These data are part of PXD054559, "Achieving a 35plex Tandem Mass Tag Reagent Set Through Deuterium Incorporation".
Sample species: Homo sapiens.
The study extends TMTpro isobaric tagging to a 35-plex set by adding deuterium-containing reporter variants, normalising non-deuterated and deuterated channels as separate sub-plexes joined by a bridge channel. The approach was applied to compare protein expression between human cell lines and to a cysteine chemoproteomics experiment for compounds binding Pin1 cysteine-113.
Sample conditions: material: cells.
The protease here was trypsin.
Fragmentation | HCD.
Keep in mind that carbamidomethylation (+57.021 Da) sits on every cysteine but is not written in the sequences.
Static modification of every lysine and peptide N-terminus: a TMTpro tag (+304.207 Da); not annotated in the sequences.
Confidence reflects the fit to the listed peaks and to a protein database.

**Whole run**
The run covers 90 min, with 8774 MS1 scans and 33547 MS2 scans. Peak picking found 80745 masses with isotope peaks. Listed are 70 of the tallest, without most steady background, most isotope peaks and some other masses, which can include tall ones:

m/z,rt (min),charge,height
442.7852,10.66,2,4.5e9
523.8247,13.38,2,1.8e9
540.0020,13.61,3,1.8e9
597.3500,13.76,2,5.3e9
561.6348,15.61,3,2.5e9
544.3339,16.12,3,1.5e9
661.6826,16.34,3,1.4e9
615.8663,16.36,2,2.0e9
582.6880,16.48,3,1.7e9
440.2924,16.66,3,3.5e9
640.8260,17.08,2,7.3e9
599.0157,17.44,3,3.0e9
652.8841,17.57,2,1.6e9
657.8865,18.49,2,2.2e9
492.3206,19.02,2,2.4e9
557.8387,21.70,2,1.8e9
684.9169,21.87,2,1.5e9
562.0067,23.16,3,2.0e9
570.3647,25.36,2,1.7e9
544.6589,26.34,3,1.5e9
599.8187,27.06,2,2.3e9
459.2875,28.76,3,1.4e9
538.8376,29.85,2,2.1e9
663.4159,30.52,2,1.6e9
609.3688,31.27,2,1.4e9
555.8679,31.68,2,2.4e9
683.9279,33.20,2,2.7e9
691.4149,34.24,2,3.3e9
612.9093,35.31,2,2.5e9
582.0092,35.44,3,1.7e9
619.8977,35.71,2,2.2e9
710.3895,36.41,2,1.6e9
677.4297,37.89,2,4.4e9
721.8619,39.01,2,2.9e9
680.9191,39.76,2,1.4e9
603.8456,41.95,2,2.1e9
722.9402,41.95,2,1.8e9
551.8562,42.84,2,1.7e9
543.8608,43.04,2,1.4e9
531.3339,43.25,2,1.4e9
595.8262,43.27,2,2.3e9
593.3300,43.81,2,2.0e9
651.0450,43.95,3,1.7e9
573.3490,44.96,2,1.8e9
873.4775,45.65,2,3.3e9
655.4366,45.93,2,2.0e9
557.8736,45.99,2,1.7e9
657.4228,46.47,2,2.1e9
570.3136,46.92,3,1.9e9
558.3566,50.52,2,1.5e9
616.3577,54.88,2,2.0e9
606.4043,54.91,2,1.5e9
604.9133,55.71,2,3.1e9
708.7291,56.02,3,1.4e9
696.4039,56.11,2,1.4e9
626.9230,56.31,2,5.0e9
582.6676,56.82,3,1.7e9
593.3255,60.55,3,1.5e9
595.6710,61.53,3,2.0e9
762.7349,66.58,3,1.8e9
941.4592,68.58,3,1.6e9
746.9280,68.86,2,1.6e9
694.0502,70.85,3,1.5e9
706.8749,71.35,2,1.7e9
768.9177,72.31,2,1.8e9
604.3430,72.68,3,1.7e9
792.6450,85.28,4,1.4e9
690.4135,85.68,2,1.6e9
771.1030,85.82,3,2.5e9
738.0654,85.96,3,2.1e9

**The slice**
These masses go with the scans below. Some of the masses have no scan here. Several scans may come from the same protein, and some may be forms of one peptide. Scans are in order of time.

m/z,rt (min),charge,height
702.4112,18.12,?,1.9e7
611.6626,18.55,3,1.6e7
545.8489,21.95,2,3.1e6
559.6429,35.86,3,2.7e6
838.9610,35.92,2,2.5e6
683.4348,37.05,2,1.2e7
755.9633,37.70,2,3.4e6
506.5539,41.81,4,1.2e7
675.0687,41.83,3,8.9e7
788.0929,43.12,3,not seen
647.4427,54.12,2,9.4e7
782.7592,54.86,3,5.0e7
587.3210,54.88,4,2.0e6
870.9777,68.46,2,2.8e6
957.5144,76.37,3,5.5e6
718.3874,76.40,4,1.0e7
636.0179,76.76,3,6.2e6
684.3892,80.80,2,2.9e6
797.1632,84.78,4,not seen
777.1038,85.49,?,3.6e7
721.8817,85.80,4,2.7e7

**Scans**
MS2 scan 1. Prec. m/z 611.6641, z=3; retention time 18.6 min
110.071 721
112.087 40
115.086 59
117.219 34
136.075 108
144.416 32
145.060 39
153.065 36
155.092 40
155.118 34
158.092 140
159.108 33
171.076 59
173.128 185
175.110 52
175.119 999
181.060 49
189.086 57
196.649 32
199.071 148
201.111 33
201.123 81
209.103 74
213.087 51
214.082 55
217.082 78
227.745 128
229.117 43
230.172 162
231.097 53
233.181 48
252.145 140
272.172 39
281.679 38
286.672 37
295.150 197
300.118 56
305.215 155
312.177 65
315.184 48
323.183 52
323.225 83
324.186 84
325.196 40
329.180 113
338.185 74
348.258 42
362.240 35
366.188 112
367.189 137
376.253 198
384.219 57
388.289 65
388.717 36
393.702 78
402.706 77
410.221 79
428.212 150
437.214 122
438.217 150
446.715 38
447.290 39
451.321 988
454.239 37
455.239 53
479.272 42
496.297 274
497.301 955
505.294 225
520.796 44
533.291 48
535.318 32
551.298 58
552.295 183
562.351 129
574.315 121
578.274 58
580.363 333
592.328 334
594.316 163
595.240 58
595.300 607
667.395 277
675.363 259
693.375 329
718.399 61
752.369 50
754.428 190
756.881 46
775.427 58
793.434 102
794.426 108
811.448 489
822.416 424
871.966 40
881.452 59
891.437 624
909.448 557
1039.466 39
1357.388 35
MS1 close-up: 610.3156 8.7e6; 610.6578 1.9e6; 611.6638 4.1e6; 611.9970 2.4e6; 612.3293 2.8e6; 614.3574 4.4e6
Suggested sequence: AESTESIGSSEK
Est. probability: 99%
Protein: Regulator of nonsense transcripts 3B (UPF3B, Q9BZI7)
Peak annotations: {"y1": 451.321, "y2": 580.363, "y3": 667.395, "y4": 754.428, "y5": 811.448, "b1": 376.253, "b2": 505.294, "b3": 592.328, "b4": 693.375, "b5": 822.416, "b6": 909.448, "y2-H2O": 562.351, "y2-H2O++": 281.679, "y3-H2O++": 325.196, "y5-H2O": 793.434, "y5-NH3": 794.426, "b3-H2O": 574.315, "b4-H2O": 675.363, "b6-H2O": 891.437, "a1": 348.258, "a6": 881.452, "whole tag": 305.215}

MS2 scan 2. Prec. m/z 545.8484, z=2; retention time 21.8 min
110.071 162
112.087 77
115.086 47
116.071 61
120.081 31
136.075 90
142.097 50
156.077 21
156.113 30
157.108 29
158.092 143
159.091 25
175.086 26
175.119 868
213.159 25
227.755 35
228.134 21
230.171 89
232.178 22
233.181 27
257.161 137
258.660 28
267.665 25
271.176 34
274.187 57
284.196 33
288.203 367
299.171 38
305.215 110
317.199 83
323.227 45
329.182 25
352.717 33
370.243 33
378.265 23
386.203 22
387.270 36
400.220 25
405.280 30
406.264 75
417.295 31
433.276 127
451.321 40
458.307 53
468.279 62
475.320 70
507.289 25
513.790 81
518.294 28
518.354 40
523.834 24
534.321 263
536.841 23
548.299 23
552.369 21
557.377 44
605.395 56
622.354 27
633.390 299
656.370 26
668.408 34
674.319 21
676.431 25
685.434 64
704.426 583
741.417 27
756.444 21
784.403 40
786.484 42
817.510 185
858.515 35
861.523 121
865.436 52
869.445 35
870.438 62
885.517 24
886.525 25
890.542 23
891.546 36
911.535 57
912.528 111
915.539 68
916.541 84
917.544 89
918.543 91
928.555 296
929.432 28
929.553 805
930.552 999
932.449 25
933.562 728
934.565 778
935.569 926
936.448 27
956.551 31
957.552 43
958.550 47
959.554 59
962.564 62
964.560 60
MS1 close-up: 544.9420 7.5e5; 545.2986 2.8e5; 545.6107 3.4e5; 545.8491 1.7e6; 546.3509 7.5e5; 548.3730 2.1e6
Suggested sequence: TQVAIVR
Est. probability: 99%
Protein: Exportin-5 (XPO5, Q9HAV4)
Peak annotations: {"y1": 175.119, "y2": 274.187, "y3": 387.270, "y4": 458.307, "y5": 557.377, "y6": 685.434, "b1": 406.264, "b2": 534.321, "b3": 633.390, "b4": 704.426, "b5": 817.510, "y1-H2O": 157.108, "y1-NH3": 158.092, "y2-NH3": 257.161, "y3-NH3": 370.243, "y6-NH3": 668.408, "a1": 378.265, "a3": 605.395, "a4": 676.431, "precursor-H2O++": 536.841, "int(VAI)": 284.196, "int(QVA)": 299.171, "imm R-NH3": 112.087, "whole tag": 305.215}

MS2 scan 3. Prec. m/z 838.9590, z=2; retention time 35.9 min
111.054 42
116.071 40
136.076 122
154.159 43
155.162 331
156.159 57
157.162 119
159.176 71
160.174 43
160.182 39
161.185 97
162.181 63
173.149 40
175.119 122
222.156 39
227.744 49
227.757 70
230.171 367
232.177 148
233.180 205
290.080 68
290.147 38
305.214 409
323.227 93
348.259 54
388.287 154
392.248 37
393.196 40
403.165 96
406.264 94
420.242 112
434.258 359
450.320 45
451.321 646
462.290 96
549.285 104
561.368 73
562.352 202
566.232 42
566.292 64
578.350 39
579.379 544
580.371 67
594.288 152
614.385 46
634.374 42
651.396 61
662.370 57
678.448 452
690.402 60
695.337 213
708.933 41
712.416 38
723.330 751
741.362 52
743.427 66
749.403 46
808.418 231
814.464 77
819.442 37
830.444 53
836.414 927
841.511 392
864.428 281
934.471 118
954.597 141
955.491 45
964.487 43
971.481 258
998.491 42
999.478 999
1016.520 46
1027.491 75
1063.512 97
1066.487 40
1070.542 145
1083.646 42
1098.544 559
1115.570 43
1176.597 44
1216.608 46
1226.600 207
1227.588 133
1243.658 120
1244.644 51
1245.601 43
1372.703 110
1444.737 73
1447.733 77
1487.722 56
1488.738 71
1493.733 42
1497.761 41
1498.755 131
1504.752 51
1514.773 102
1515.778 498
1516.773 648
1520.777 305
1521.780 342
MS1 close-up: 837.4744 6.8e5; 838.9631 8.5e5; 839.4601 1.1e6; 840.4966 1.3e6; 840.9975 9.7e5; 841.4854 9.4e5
Suggested sequence: ECELYVQK
Est. probability: 99%
Protein: cAMP-dependent protein kinase type I-alpha regulatory subunit (PRKAR1A, P10644)
Peak annotations: {"y1": 451.321, "y2": 579.379, "y3": 678.448, "y4": 841.511, "y5": 954.597, "y6": 1083.646, "y7": 1243.658, "b1": 434.258, "b2": 594.288, "b3": 723.330, "b4": 836.414, "b5": 999.478, "b6": 1098.544, "b7": 1226.600, "y2-H2O": 561.368, "y2-NH3": 562.352, "a1": 406.264, "a2": 566.292, "a3": 695.337, "a4": 808.418, "a5": 971.481, "precursor-NH3++": 830.444, "int(CE)": 290.080, "int(CEL)": 403.165, "int(CELY)": 566.232, "imm Y": 136.076, "whole tag": 305.214}

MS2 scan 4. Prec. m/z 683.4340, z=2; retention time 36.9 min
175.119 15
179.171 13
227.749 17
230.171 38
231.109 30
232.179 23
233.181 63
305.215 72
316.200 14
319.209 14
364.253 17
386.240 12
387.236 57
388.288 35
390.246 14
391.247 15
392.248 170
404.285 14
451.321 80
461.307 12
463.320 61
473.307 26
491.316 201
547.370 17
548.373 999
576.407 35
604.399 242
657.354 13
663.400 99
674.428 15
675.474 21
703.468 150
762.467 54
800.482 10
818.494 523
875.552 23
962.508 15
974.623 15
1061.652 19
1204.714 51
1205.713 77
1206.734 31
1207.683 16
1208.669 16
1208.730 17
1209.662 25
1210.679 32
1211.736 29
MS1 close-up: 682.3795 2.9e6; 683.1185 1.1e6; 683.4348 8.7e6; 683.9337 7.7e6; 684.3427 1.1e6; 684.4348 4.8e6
Suggested sequence: SVIVDPK
Est. probability: 99%
Protein: NudC domain-containing protein 1 (NUDCD1, Q96RS6)
Peak annotations: {"y1": 451.321, "y2": 548.373, "y3": 663.400, "y4": 762.467, "y5": 875.552, "y6": 974.623, "b1": 392.248, "b2": 491.316, "b3": 604.399, "b4": 703.468, "b5": 818.494, "b2-H2O": 473.307, "b5-H2O": 800.482, "a1": 364.253, "a2": 463.320, "a3": 576.407, "a4": 675.474, "precursor-H2O++": 674.428, "whole tag": 305.215}

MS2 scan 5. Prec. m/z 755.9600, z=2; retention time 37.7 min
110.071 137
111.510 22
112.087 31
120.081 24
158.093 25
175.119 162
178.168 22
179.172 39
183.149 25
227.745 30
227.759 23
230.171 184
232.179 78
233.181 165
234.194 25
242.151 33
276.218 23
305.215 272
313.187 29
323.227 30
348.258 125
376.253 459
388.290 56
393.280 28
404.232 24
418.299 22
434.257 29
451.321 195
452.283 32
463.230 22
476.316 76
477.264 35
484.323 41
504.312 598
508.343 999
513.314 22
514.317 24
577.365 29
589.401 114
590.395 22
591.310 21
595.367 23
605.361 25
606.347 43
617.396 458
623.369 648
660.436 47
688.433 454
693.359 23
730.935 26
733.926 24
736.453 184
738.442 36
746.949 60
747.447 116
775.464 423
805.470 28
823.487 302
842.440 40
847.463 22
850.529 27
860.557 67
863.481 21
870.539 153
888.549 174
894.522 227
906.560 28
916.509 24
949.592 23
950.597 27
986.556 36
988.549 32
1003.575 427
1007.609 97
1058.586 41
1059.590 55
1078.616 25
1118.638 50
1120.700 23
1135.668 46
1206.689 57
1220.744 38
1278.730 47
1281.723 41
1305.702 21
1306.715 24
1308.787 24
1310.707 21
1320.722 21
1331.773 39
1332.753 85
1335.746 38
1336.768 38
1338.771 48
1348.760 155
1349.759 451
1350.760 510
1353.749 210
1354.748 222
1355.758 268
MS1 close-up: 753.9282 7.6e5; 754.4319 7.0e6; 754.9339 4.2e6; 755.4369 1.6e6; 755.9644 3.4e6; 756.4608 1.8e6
Suggested sequence: AQLASLN[Deamidated]GK
Est. probability: 99%
Protein: Deoxycytidine kinase (DCK, P27707)
Peak annotations: {"y1": 451.321, "y2": 508.343, "y3": 623.369, "y4": 736.453, "y5": 823.487, "y6": 894.522, "y7": 1007.609, "y8": 1135.668, "b1": 376.253, "b2": 504.312, "b3": 617.396, "b4": 688.433, "b5": 775.464, "b6": 888.549, "b7": 1003.575, "y3-H2O": 605.361, "y3-NH3": 606.347, "y5-H2O": 805.470, "y8-NH3": 1118.638, "b6-H2O": 870.539, "b7-NH3": 986.556, "a1": 348.258, "a2": 476.316, "a3": 589.401, "a4": 660.436, "a6": 860.557, "precursor-H2O++": 746.949, "precursor-NH3++": 747.447, "int(QL)": 242.151, "int(QLA)": 313.187, "whole tag": 305.215}

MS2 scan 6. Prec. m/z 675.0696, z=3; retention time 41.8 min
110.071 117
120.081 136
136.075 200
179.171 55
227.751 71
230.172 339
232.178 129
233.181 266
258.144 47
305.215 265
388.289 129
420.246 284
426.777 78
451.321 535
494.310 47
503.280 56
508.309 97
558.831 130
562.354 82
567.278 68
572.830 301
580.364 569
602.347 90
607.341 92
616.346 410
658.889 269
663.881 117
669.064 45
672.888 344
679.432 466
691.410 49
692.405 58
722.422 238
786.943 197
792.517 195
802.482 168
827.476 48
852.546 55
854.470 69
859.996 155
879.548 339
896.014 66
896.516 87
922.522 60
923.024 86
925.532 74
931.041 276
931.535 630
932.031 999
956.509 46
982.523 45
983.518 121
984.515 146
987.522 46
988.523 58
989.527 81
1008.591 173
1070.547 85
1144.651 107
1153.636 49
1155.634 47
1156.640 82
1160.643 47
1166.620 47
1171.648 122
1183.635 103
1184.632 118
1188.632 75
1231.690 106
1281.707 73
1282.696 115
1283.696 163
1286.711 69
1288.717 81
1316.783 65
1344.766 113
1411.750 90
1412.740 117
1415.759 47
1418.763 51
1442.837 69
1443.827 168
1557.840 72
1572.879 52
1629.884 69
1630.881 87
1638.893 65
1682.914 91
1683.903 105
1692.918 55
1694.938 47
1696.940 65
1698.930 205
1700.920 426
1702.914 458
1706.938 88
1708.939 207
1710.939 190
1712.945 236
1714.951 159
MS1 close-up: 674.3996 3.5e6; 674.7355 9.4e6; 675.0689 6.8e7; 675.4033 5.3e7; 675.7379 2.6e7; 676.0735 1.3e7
Suggested sequence: DKYESLVEK
Est. probability: 99%
Protein: Deoxycytidine kinase (DCK, P27707)
Peak annotations: {"y1": 451.321, "y2": 580.364, "y3": 679.432, "y4": 792.517, "y5": 879.548, "y6": 1008.591, "y7": 1171.648, "y8++": 802.482, "b1": 420.246, "b2": 852.546, "b2++": 426.777, "b3++": 508.309, "b4": 1144.651, "b4++": 572.830, "b5": 1231.690, "b5++": 616.346, "b6": 1344.766, "b6++": 672.888, "b7": 1443.827, "b7++": 722.422, "b8": 1572.879, "b8++": 786.943, "y2-H2O": 562.354, "y7-H2O": 1153.636, "b5-H2O++": 607.341, "b6-H2O++": 663.881, "precursor-H2O+++": 669.064, "imm Y": 136.075, "whole tag": 305.215}

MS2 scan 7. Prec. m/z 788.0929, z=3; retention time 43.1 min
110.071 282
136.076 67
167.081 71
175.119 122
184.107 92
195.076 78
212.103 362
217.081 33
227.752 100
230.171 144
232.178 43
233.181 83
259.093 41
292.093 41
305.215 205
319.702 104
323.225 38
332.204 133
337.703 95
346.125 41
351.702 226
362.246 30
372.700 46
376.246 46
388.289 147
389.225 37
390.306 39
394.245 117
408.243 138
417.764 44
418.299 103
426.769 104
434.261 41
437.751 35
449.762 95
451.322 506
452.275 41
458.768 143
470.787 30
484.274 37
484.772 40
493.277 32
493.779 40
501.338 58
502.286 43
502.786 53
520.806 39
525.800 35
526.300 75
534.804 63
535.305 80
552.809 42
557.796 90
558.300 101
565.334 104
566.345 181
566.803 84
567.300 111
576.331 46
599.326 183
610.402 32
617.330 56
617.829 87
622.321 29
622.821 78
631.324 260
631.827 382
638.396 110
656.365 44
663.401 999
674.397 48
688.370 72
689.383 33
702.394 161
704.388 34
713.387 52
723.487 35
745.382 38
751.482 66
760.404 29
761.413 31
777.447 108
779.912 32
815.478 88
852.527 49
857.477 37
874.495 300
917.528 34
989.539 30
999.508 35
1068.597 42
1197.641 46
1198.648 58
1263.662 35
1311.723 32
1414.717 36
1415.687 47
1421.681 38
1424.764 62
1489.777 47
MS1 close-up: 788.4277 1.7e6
Suggested sequence: LM[Oxidation]HLTSEELNPNPDK
Est. probability: 99%
Protein: NudC domain-containing protein 1 (NUDCD1, Q96RS6)
Peak annotations: {"y1": 451.322, "y2": 566.345, "y3": 663.401, "y3++": 332.204, "y4": 777.447, "y4++": 389.225, "y5": 874.495, "y5++": 437.751, "b1": 418.299, "b2": 565.334, "b3": 702.394, "b3++": 351.702, "b4": 815.478, "b4++": 408.243, "b5++": 458.768, "b6++": 502.286, "b7++": 566.803, "b8++": 631.324, "y5-NH3": 857.477, "b2-CH4SO": 501.338, "b3-CH4SO": 638.396, "b4-CH4SO": 751.482, "b5-CH4SO": 852.527, "b5-H2O++": 449.762, "b6-H2O++": 493.277, "b7-CH4SO": 1068.597, "b7-H2O++": 557.796, "b8-CH4SO": 1197.641, "b8-H2O++": 622.321, "b10-CH4SO": 1424.764, "a1": 390.306, "a3": 674.397, "int(NP-CO)": 184.107, "int(NP)": 212.103, "int(SE)": 217.081, "int(EE)": 259.093, "int(SEE)": 346.125, "imm H": 110.071, "whole tag": 305.215, "b6++ isotope": 502.786, "b7-H2O++ isotope": 558.300, "b7++ isotope": 567.300, "b8++ isotope": 631.827, "b8-CH4SO isotope": 1198.648}

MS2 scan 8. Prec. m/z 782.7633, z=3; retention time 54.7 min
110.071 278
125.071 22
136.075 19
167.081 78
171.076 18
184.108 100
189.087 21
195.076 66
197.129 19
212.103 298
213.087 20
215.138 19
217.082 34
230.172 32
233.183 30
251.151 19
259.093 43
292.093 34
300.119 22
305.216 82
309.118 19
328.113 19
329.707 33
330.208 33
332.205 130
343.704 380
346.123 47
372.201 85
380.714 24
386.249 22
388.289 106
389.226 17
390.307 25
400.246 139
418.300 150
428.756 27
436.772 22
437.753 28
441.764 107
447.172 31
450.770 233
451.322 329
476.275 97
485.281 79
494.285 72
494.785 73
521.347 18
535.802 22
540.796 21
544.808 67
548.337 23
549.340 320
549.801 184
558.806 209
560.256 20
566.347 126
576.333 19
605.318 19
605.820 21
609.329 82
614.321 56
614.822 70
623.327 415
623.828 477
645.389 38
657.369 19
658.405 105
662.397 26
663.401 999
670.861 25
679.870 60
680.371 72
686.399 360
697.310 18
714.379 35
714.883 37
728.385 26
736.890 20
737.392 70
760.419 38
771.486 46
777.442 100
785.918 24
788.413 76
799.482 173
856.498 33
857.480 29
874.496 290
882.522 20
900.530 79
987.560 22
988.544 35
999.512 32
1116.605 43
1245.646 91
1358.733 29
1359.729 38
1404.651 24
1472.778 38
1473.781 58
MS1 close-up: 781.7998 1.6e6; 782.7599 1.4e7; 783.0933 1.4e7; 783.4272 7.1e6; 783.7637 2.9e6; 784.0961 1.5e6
Against scan 7, the neutral mass is about 15.99 Da lighter. Recurring here: that scan's y1, y2, y3, y3++, y4, y4++, y5 and y5++. Moved by the same mass, divided by the ion's charge: scan 7's b2 to 549.340, b3 to 686.399, b3++ to 343.704, b4 to 799.482, b4++ to 400.246.
Suggested sequence: LMHLTSEELNPNPDK
Est. probability: 99%
Protein: NudC domain-containing protein 1 (NUDCD1, Q96RS6)
Peak annotations: {"y1": 451.322, "y2": 566.347, "y3": 663.401, "y3++": 332.205, "y4": 777.442, "y4++": 389.226, "y5": 874.496, "y5++": 437.753, "y6": 988.544, "b1": 418.300, "b2": 549.340, "b3": 686.399, "b3++": 343.704, "b4": 799.482, "b4++": 400.246, "b5": 900.530, "b5++": 450.770, "b6": 987.560, "b6++": 494.285, "b7": 1116.605, "b7++": 558.806, "b8": 1245.646, "b8++": 623.327, "b9": 1358.733, "b9++": 679.870, "b10": 1472.778, "b10++": 736.890, "y2-H2O": 548.337, "y3-H2O": 645.389, "y4-NH3": 760.419, "y4-NH3++": 380.714, "b5-H2O": 882.522, "b5-H2O++": 441.764, "b6-H2O++": 485.281, "b7-H2O++": 549.801, "b8-H2O++": 614.321, "b9-H2O++": 670.861, "b10-NH3++": 728.385, "a1": 390.307, "a2": 521.347, "a3": 658.405, "a4": 771.486, "int(TS-H2O)": 171.076, "int(NP-CO)": 184.108, "int(TS)": 189.087, "int(LT-H2O)": 197.129, "int(NP)": 212.103, "int(PD)": 213.087, "int(LT)": 215.138, "int(SE)": 217.082, "int(HL)": 251.151, "int(EE)": 259.093, "int(SEE-H2O)": 328.113, "int(SEE)": 346.123, "int(TSEE)": 447.172, "imm H": 110.071, "whole tag": 305.216, "b6++ isotope": 494.785, "b8-H2O++ isotope": 614.822, "b8++ isotope": 623.828, "b9++ isotope": 680.371, "b9 isotope": 1359.729, "b10 isotope": 1473.781}

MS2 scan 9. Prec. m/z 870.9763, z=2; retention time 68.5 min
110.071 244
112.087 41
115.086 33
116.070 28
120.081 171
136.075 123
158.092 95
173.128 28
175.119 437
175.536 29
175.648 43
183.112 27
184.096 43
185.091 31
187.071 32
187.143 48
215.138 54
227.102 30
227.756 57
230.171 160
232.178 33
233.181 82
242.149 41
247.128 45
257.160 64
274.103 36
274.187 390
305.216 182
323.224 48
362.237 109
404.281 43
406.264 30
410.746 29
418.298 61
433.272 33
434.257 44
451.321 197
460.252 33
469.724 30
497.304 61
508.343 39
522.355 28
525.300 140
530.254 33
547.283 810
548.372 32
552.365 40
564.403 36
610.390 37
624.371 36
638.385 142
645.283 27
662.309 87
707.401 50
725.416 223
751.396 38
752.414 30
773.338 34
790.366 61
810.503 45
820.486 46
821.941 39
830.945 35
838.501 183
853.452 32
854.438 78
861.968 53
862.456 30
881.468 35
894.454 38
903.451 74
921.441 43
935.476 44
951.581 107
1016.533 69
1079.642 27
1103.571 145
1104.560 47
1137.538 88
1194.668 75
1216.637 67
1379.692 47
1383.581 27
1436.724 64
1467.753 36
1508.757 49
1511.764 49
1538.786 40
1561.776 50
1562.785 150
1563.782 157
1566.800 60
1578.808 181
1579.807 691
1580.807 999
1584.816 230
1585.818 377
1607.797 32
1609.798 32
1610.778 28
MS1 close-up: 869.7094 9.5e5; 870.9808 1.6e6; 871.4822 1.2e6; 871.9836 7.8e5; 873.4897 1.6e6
Suggested sequence: GYLSLLQDSGEVR
Est. probability: 99%
Protein: Eukaryotic translation initiation factor 5A-1 (EIF5A, P63241)
Peak annotations: {"y1": 175.119, "y2": 274.187, "y4": 460.252, "y5": 547.283, "y6": 662.309, "y7": 790.366, "y8": 903.451, "y9": 1016.533, "y10": 1103.571, "y11": 1216.637, "b1": 362.237, "b2": 525.300, "b3": 638.385, "b4": 725.416, "b5": 838.501, "b6": 951.581, "b7": 1079.642, "b8": 1194.668, "b11": 1467.753, "y1-NH3": 158.092, "y2-NH3": 257.160, "y5-NH3": 530.254, "y6-NH3": 645.283, "y7-NH3": 773.338, "b4-H2O": 707.401, "b5-H2O": 820.486, "a2": 497.304, "a3": 610.390, "a5": 810.503, "precursor-H2O++": 861.968, "precursor-NH3++": 862.456, "int(SGE)": 274.103, "imm R-NH3": 112.087, "imm Y": 136.075, "whole tag": 305.216}

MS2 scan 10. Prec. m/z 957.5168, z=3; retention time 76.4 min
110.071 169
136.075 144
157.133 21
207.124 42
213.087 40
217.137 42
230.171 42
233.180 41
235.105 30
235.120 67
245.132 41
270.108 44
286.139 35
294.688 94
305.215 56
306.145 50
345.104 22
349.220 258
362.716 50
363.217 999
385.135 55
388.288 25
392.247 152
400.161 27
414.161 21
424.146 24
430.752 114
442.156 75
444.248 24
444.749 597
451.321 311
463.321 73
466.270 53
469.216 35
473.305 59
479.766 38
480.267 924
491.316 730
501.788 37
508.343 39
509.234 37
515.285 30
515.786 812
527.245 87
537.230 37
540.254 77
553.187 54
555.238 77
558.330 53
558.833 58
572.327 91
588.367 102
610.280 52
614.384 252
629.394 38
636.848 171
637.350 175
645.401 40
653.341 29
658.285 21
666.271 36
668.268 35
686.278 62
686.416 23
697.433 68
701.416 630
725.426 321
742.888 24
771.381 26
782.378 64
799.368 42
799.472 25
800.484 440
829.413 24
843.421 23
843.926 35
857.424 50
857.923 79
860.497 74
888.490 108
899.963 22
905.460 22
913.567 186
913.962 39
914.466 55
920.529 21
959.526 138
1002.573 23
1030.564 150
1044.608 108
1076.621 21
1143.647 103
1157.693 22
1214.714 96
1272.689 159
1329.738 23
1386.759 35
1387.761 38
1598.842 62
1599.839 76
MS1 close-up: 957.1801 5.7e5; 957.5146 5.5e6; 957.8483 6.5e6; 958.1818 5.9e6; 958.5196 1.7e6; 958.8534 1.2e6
Suggested sequence: SVPHYAAIEPDGN[Deamidated]GLMIVSYK
Est. probability: 99%
Protein: NudC domain-containing protein 1 (NUDCD1, Q96RS6)
Peak annotations: {"y1": 451.321, "y2": 614.384, "y3": 701.416, "y4": 800.484, "y5": 913.567, "y6": 1044.608, "y7": 1157.693, "y8": 1214.714, "y9": 1329.738, "y10": 1386.759, "y12": 1598.842, "b1": 392.247, "b2": 491.316, "b3": 588.367, "b4": 725.426, "b4++": 363.217, "b5": 888.490, "b5++": 444.749, "b6": 959.526, "b6++": 480.267, "b7": 1030.564, "b7++": 515.786, "b8": 1143.647, "b8++": 572.327, "b9": 1272.689, "b9++": 636.848, "b11++": 742.888, "b14++": 857.424, "b15++": 913.962, "b2-H2O": 473.305, "b15-NH3++": 905.460, "a2": 463.321, "a4": 697.433, "a5": 860.497, "a7": 1002.573, "int(PH-CO)": 207.124, "int(PD)": 213.087, "int(LM-CO)": 217.137, "int(PH)": 235.120, "int(LM)": 245.132, "int(PDG)": 270.108, "int(N[Deamidated]GL)": 286.139, "int(YAA)": 306.145, "int(DGN[Deamidated]G)": 345.104, "int(PDGN[Deamidated])": 385.135, "int(PDGN[Deamidated]G)": 442.156, "int(PHYA)": 469.216, "int(PHYAA)": 540.254, "int(PDGN[Deamidated]GL)": 555.238, "int(PHYAAI)": 653.341, "imm H": 110.071, "imm Y": 136.075, "whole tag": 305.215, "b9++ isotope": 637.350, "b14++ isotope": 857.923, "b15++ isotope": 914.466, "y10 isotope": 1387.761, "y12 isotope": 1599.839}

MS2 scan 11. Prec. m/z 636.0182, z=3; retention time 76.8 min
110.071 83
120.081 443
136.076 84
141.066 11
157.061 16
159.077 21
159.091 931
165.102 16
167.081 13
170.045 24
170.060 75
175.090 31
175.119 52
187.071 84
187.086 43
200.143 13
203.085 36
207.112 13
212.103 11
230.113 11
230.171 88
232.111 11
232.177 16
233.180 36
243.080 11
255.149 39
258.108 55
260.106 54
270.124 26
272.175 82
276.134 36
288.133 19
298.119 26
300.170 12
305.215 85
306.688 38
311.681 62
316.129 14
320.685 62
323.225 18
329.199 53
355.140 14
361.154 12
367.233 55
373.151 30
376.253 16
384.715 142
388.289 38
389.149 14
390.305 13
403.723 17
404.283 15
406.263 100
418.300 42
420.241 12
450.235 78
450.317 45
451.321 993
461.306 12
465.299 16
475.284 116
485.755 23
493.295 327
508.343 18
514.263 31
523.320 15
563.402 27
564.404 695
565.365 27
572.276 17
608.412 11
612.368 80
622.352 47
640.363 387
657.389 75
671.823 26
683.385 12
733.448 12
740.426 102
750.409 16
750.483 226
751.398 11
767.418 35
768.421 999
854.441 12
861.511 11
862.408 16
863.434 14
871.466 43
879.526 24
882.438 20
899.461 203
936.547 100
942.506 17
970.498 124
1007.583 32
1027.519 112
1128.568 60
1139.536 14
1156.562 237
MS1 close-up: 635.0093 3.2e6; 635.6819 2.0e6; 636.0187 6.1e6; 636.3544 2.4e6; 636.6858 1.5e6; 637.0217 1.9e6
Suggested sequence: TSFQMAGEWLK
Est. probability: 99%
Protein: Exportin-5 (XPO5, Q9HAV4)
Peak annotations: {"y1": 451.321, "y2": 564.404, "y3": 750.483, "y4": 879.526, "y5": 936.547, "y6": 1007.583, "b1": 406.263, "b2": 493.295, "b3": 640.363, "b4": 768.421, "b5": 899.461, "b6": 970.498, "b7": 1027.519, "b8": 1156.562, "y3-NH3++": 367.233, "y4-H2O": 861.511, "b2-H2O": 475.284, "b3-H2O": 622.352, "b4-H2O": 750.409, "b4-NH3": 751.398, "b5-NH3": 882.438, "b8-NH3": 1139.536, "a2": 465.299, "a3": 612.368, "a4": 740.426, "a5": 871.466, "a6": 942.506, "a8": 1128.568, "int(GE-CO)": 159.077, "int(MA-CO)": 175.090, "int(GE)": 187.071, "int(MA)": 203.085, "int(QM-CO)": 232.111, "int(AGE)": 258.108, "int(QM)": 260.106, "int(WL-CO)": 272.175, "int(FQ)": 276.134, "int(EW-CO)": 288.133, "int(EW-H2O)": 298.119, "int(WL)": 300.170, "int(EW)": 316.129, "int(GEW-H2O)": 355.140, "int(GEW)": 373.151, "int(MAGE)": 389.149, "imm F": 120.081, "imm W": 159.091, "whole tag": 305.215}

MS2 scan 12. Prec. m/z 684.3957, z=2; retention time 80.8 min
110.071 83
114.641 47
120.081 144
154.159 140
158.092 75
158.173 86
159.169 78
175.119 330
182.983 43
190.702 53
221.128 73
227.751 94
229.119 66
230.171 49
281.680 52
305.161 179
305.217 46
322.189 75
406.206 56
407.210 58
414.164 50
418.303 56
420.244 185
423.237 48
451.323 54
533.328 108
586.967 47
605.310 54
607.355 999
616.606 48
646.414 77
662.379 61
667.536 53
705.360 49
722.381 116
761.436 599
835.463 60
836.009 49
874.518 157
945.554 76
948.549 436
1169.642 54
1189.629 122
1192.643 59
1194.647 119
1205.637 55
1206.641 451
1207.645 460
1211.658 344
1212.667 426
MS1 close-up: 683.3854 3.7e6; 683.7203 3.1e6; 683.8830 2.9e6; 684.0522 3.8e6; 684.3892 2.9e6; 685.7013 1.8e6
Suggested sequence: DLIDLATFR
Est. probability: 99%
Protein: Tectonic-like complex member MKS1 (MKS1, Q9NXB0)
Peak annotations: {"y1": 175.119, "y2": 322.189, "y3": 423.237, "y5": 607.355, "y6": 722.381, "y7": 835.463, "y8": 948.549, "b1": 420.244, "b2": 533.328, "b3": 646.414, "b4": 761.436, "b5": 874.518, "b6": 945.554, "y1-NH3": 158.092, "y2-NH3": 305.161, "y3-NH3": 406.206, "y6-NH3": 705.360, "int(ID)": 229.119, "imm F": 120.081}

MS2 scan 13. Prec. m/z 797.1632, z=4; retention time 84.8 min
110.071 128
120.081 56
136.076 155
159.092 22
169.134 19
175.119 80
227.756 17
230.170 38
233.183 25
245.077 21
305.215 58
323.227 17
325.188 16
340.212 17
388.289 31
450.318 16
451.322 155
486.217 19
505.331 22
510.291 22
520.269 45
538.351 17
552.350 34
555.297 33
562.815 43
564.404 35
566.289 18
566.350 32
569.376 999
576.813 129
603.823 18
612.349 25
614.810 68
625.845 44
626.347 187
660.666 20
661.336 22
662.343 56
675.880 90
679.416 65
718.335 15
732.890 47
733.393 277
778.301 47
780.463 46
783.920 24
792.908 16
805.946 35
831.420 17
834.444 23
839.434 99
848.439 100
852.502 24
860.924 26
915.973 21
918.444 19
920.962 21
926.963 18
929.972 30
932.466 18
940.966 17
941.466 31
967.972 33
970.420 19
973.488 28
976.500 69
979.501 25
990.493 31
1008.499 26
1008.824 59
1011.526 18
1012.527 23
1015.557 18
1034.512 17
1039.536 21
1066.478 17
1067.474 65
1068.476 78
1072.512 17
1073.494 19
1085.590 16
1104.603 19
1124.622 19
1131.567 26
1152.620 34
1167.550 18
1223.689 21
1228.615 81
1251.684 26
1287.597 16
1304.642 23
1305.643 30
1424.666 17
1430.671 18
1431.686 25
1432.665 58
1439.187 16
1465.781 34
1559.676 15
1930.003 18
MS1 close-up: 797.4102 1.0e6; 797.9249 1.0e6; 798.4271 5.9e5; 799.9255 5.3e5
Suggested sequence: ISGEQYGIHSDVWSLGISFM[Oxidation]ELALGR
Est. probability: 55%
Alternatives: something unlisted (confidence 45%)
Protein: Dual specificity mitogen-activated protein kinase kinase 5 (MAP2K5, Q13163), if the peptide is right
Peak annotations: {"y1": 175.119, "y9++": 520.269, "y10++": 576.813, "b2": 505.331, "b7": 1039.536, "b8": 1152.620, "b14++": 932.466, "y15-NH3++": 839.434, "b16-H2O++": 1008.499, "a8": 1124.622, "precursor-NH3++++": 792.908, "imm H": 110.071, "imm F": 120.081, "imm Y": 136.076, "imm W": 159.092, "whole tag": 305.215}

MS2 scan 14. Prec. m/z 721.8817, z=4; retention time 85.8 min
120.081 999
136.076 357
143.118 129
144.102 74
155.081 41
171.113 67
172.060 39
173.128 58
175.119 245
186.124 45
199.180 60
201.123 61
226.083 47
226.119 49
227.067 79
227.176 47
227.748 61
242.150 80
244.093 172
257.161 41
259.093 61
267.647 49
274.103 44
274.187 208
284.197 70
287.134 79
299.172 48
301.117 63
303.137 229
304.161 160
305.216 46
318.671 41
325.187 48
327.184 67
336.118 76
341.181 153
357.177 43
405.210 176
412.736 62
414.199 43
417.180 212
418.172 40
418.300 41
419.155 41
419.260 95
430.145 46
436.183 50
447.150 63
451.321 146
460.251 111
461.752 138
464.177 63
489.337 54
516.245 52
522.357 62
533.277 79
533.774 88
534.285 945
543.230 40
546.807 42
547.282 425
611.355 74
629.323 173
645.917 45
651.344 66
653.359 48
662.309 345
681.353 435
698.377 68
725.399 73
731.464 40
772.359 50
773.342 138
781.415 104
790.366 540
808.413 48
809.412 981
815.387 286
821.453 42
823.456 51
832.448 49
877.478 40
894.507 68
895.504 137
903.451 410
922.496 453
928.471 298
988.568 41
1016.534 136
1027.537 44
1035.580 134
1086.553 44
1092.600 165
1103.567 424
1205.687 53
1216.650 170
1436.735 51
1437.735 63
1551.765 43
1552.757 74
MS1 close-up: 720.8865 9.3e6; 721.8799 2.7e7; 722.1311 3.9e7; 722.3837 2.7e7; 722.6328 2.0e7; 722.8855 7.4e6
Compared with scan 9, the neutral mass is about 1143.56 Da heavier. Recurring here: scan 9's y4, y5, y6, y7, y8, y9, y10 and y11.
Suggested sequence: NDFQLIGIQDGYLSLLQDSGEVR
Est. probability: 99%
Protein: Eukaryotic translation initiation factor 5A-1 (EIF5A, P63241)
Peak annotations: {"y1": 175.119, "y2": 274.187, "y4": 460.251, "y5": 547.282, "y6": 662.309, "y7": 790.366, "y8": 903.451, "y9": 1016.534, "y10": 1103.567, "y11": 1216.650, "y13": 1436.735, "y14": 1551.765, "b1": 419.260, "b2": 534.285, "b3": 681.353, "b4": 809.412, "b5": 922.496, "b6": 1035.580, "b7": 1092.600, "b8": 1205.687, "y2-NH3": 257.161, "y7-H2O": 772.359, "y7-NH3": 773.342, "a3": 653.359, "a4": 781.415, "int(IG-CO)": 143.118, "int(IG)": 171.113, "int(LS-CO)": 173.128, "int(LI-CO)": 199.180, "int(LS)": 201.123, "int(LI)": 227.176, "int(QL)": 242.150, "int(QD)": 244.093, "int(SGE)": 274.103, "int(LIG)": 284.197, "int(GIQ)": 299.172, "int(DGY)": 336.118, "int(IQD)": 357.177, "int(GIQD)": 414.199, "int(QDGY)": 464.177, "imm F": 120.081, "imm Y": 136.076, "whole tag": 305.216, "y13 isotope": 1437.735, "y14 isotope": 1552.757}

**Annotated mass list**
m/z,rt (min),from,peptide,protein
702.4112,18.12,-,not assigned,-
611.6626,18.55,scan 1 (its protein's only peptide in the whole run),AESTESIGSSEK,UPF3B (rests on one peptide)
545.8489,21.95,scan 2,TQVAIVR,XPO5
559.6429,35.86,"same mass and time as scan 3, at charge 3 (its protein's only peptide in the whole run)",ECELYVQK,PRKAR1A (rests on one peptide)
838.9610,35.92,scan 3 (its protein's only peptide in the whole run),ECELYVQK,PRKAR1A (rests on one peptide)
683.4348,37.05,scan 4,SVIVDPK,NUDCD1
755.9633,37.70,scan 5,AQLASLN[Deamidated]GK,DCK
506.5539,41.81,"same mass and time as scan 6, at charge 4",DKYESLVEK,DCK
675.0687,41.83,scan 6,DKYESLVEK,DCK
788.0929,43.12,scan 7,LM[Oxidation]HLTSEELNPNPDK,NUDCD1
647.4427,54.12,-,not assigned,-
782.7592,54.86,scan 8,LMHLTSEELNPNPDK,NUDCD1
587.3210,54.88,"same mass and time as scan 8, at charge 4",LMHLTSEELNPNPDK,NUDCD1
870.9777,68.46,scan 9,GYLSLLQDSGEVR,EIF5A
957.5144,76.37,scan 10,SVPHYAAIEPDGN[Deamidated]GLMIVSYK,NUDCD1
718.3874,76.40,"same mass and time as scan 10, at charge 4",SVPHYAAIEPDGN[Deamidated]GLMIVSYK,NUDCD1
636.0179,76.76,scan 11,TSFQMAGEWLK,XPO5
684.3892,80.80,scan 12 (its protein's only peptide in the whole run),DLIDLATFR,MKS1 (rests on one peptide)
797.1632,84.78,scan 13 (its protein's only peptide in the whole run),ISGEQYGIHSDVWSLGISFM[Oxidation]ELALGR (uncertain),"MAP2K5, if the peptide is right (rests on one peptide)"
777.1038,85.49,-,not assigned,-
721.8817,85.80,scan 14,NDFQLIGIQDGYLSLLQDSGEVR,EIF5A

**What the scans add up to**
- Scans 2 and 11: 2 peptides of Exportin-5 (XPO5, Q9HAV4). These scans cover residues 58-64 and 457-467 of its 1204 residues.
- Scans 4, 7, 8 and 10: 3 peptides of NudC domain-containing protein 1 (NUDCD1, Q96RS6). These scans cover residues 230-250, 383-397 and 444-450 of its 583 residues.
- Scans 5 and 6: 2 peptides of Deoxycytidine kinase (DCK, P27707). These scans cover residues 107-115 and 244-252 of its 260 residues.
- Scans 9 and 14: 2 peptides of Eukaryotic translation initiation factor 5A-1 (EIF5A, P63241). These scans cover residues 87-109 of its 154 residues.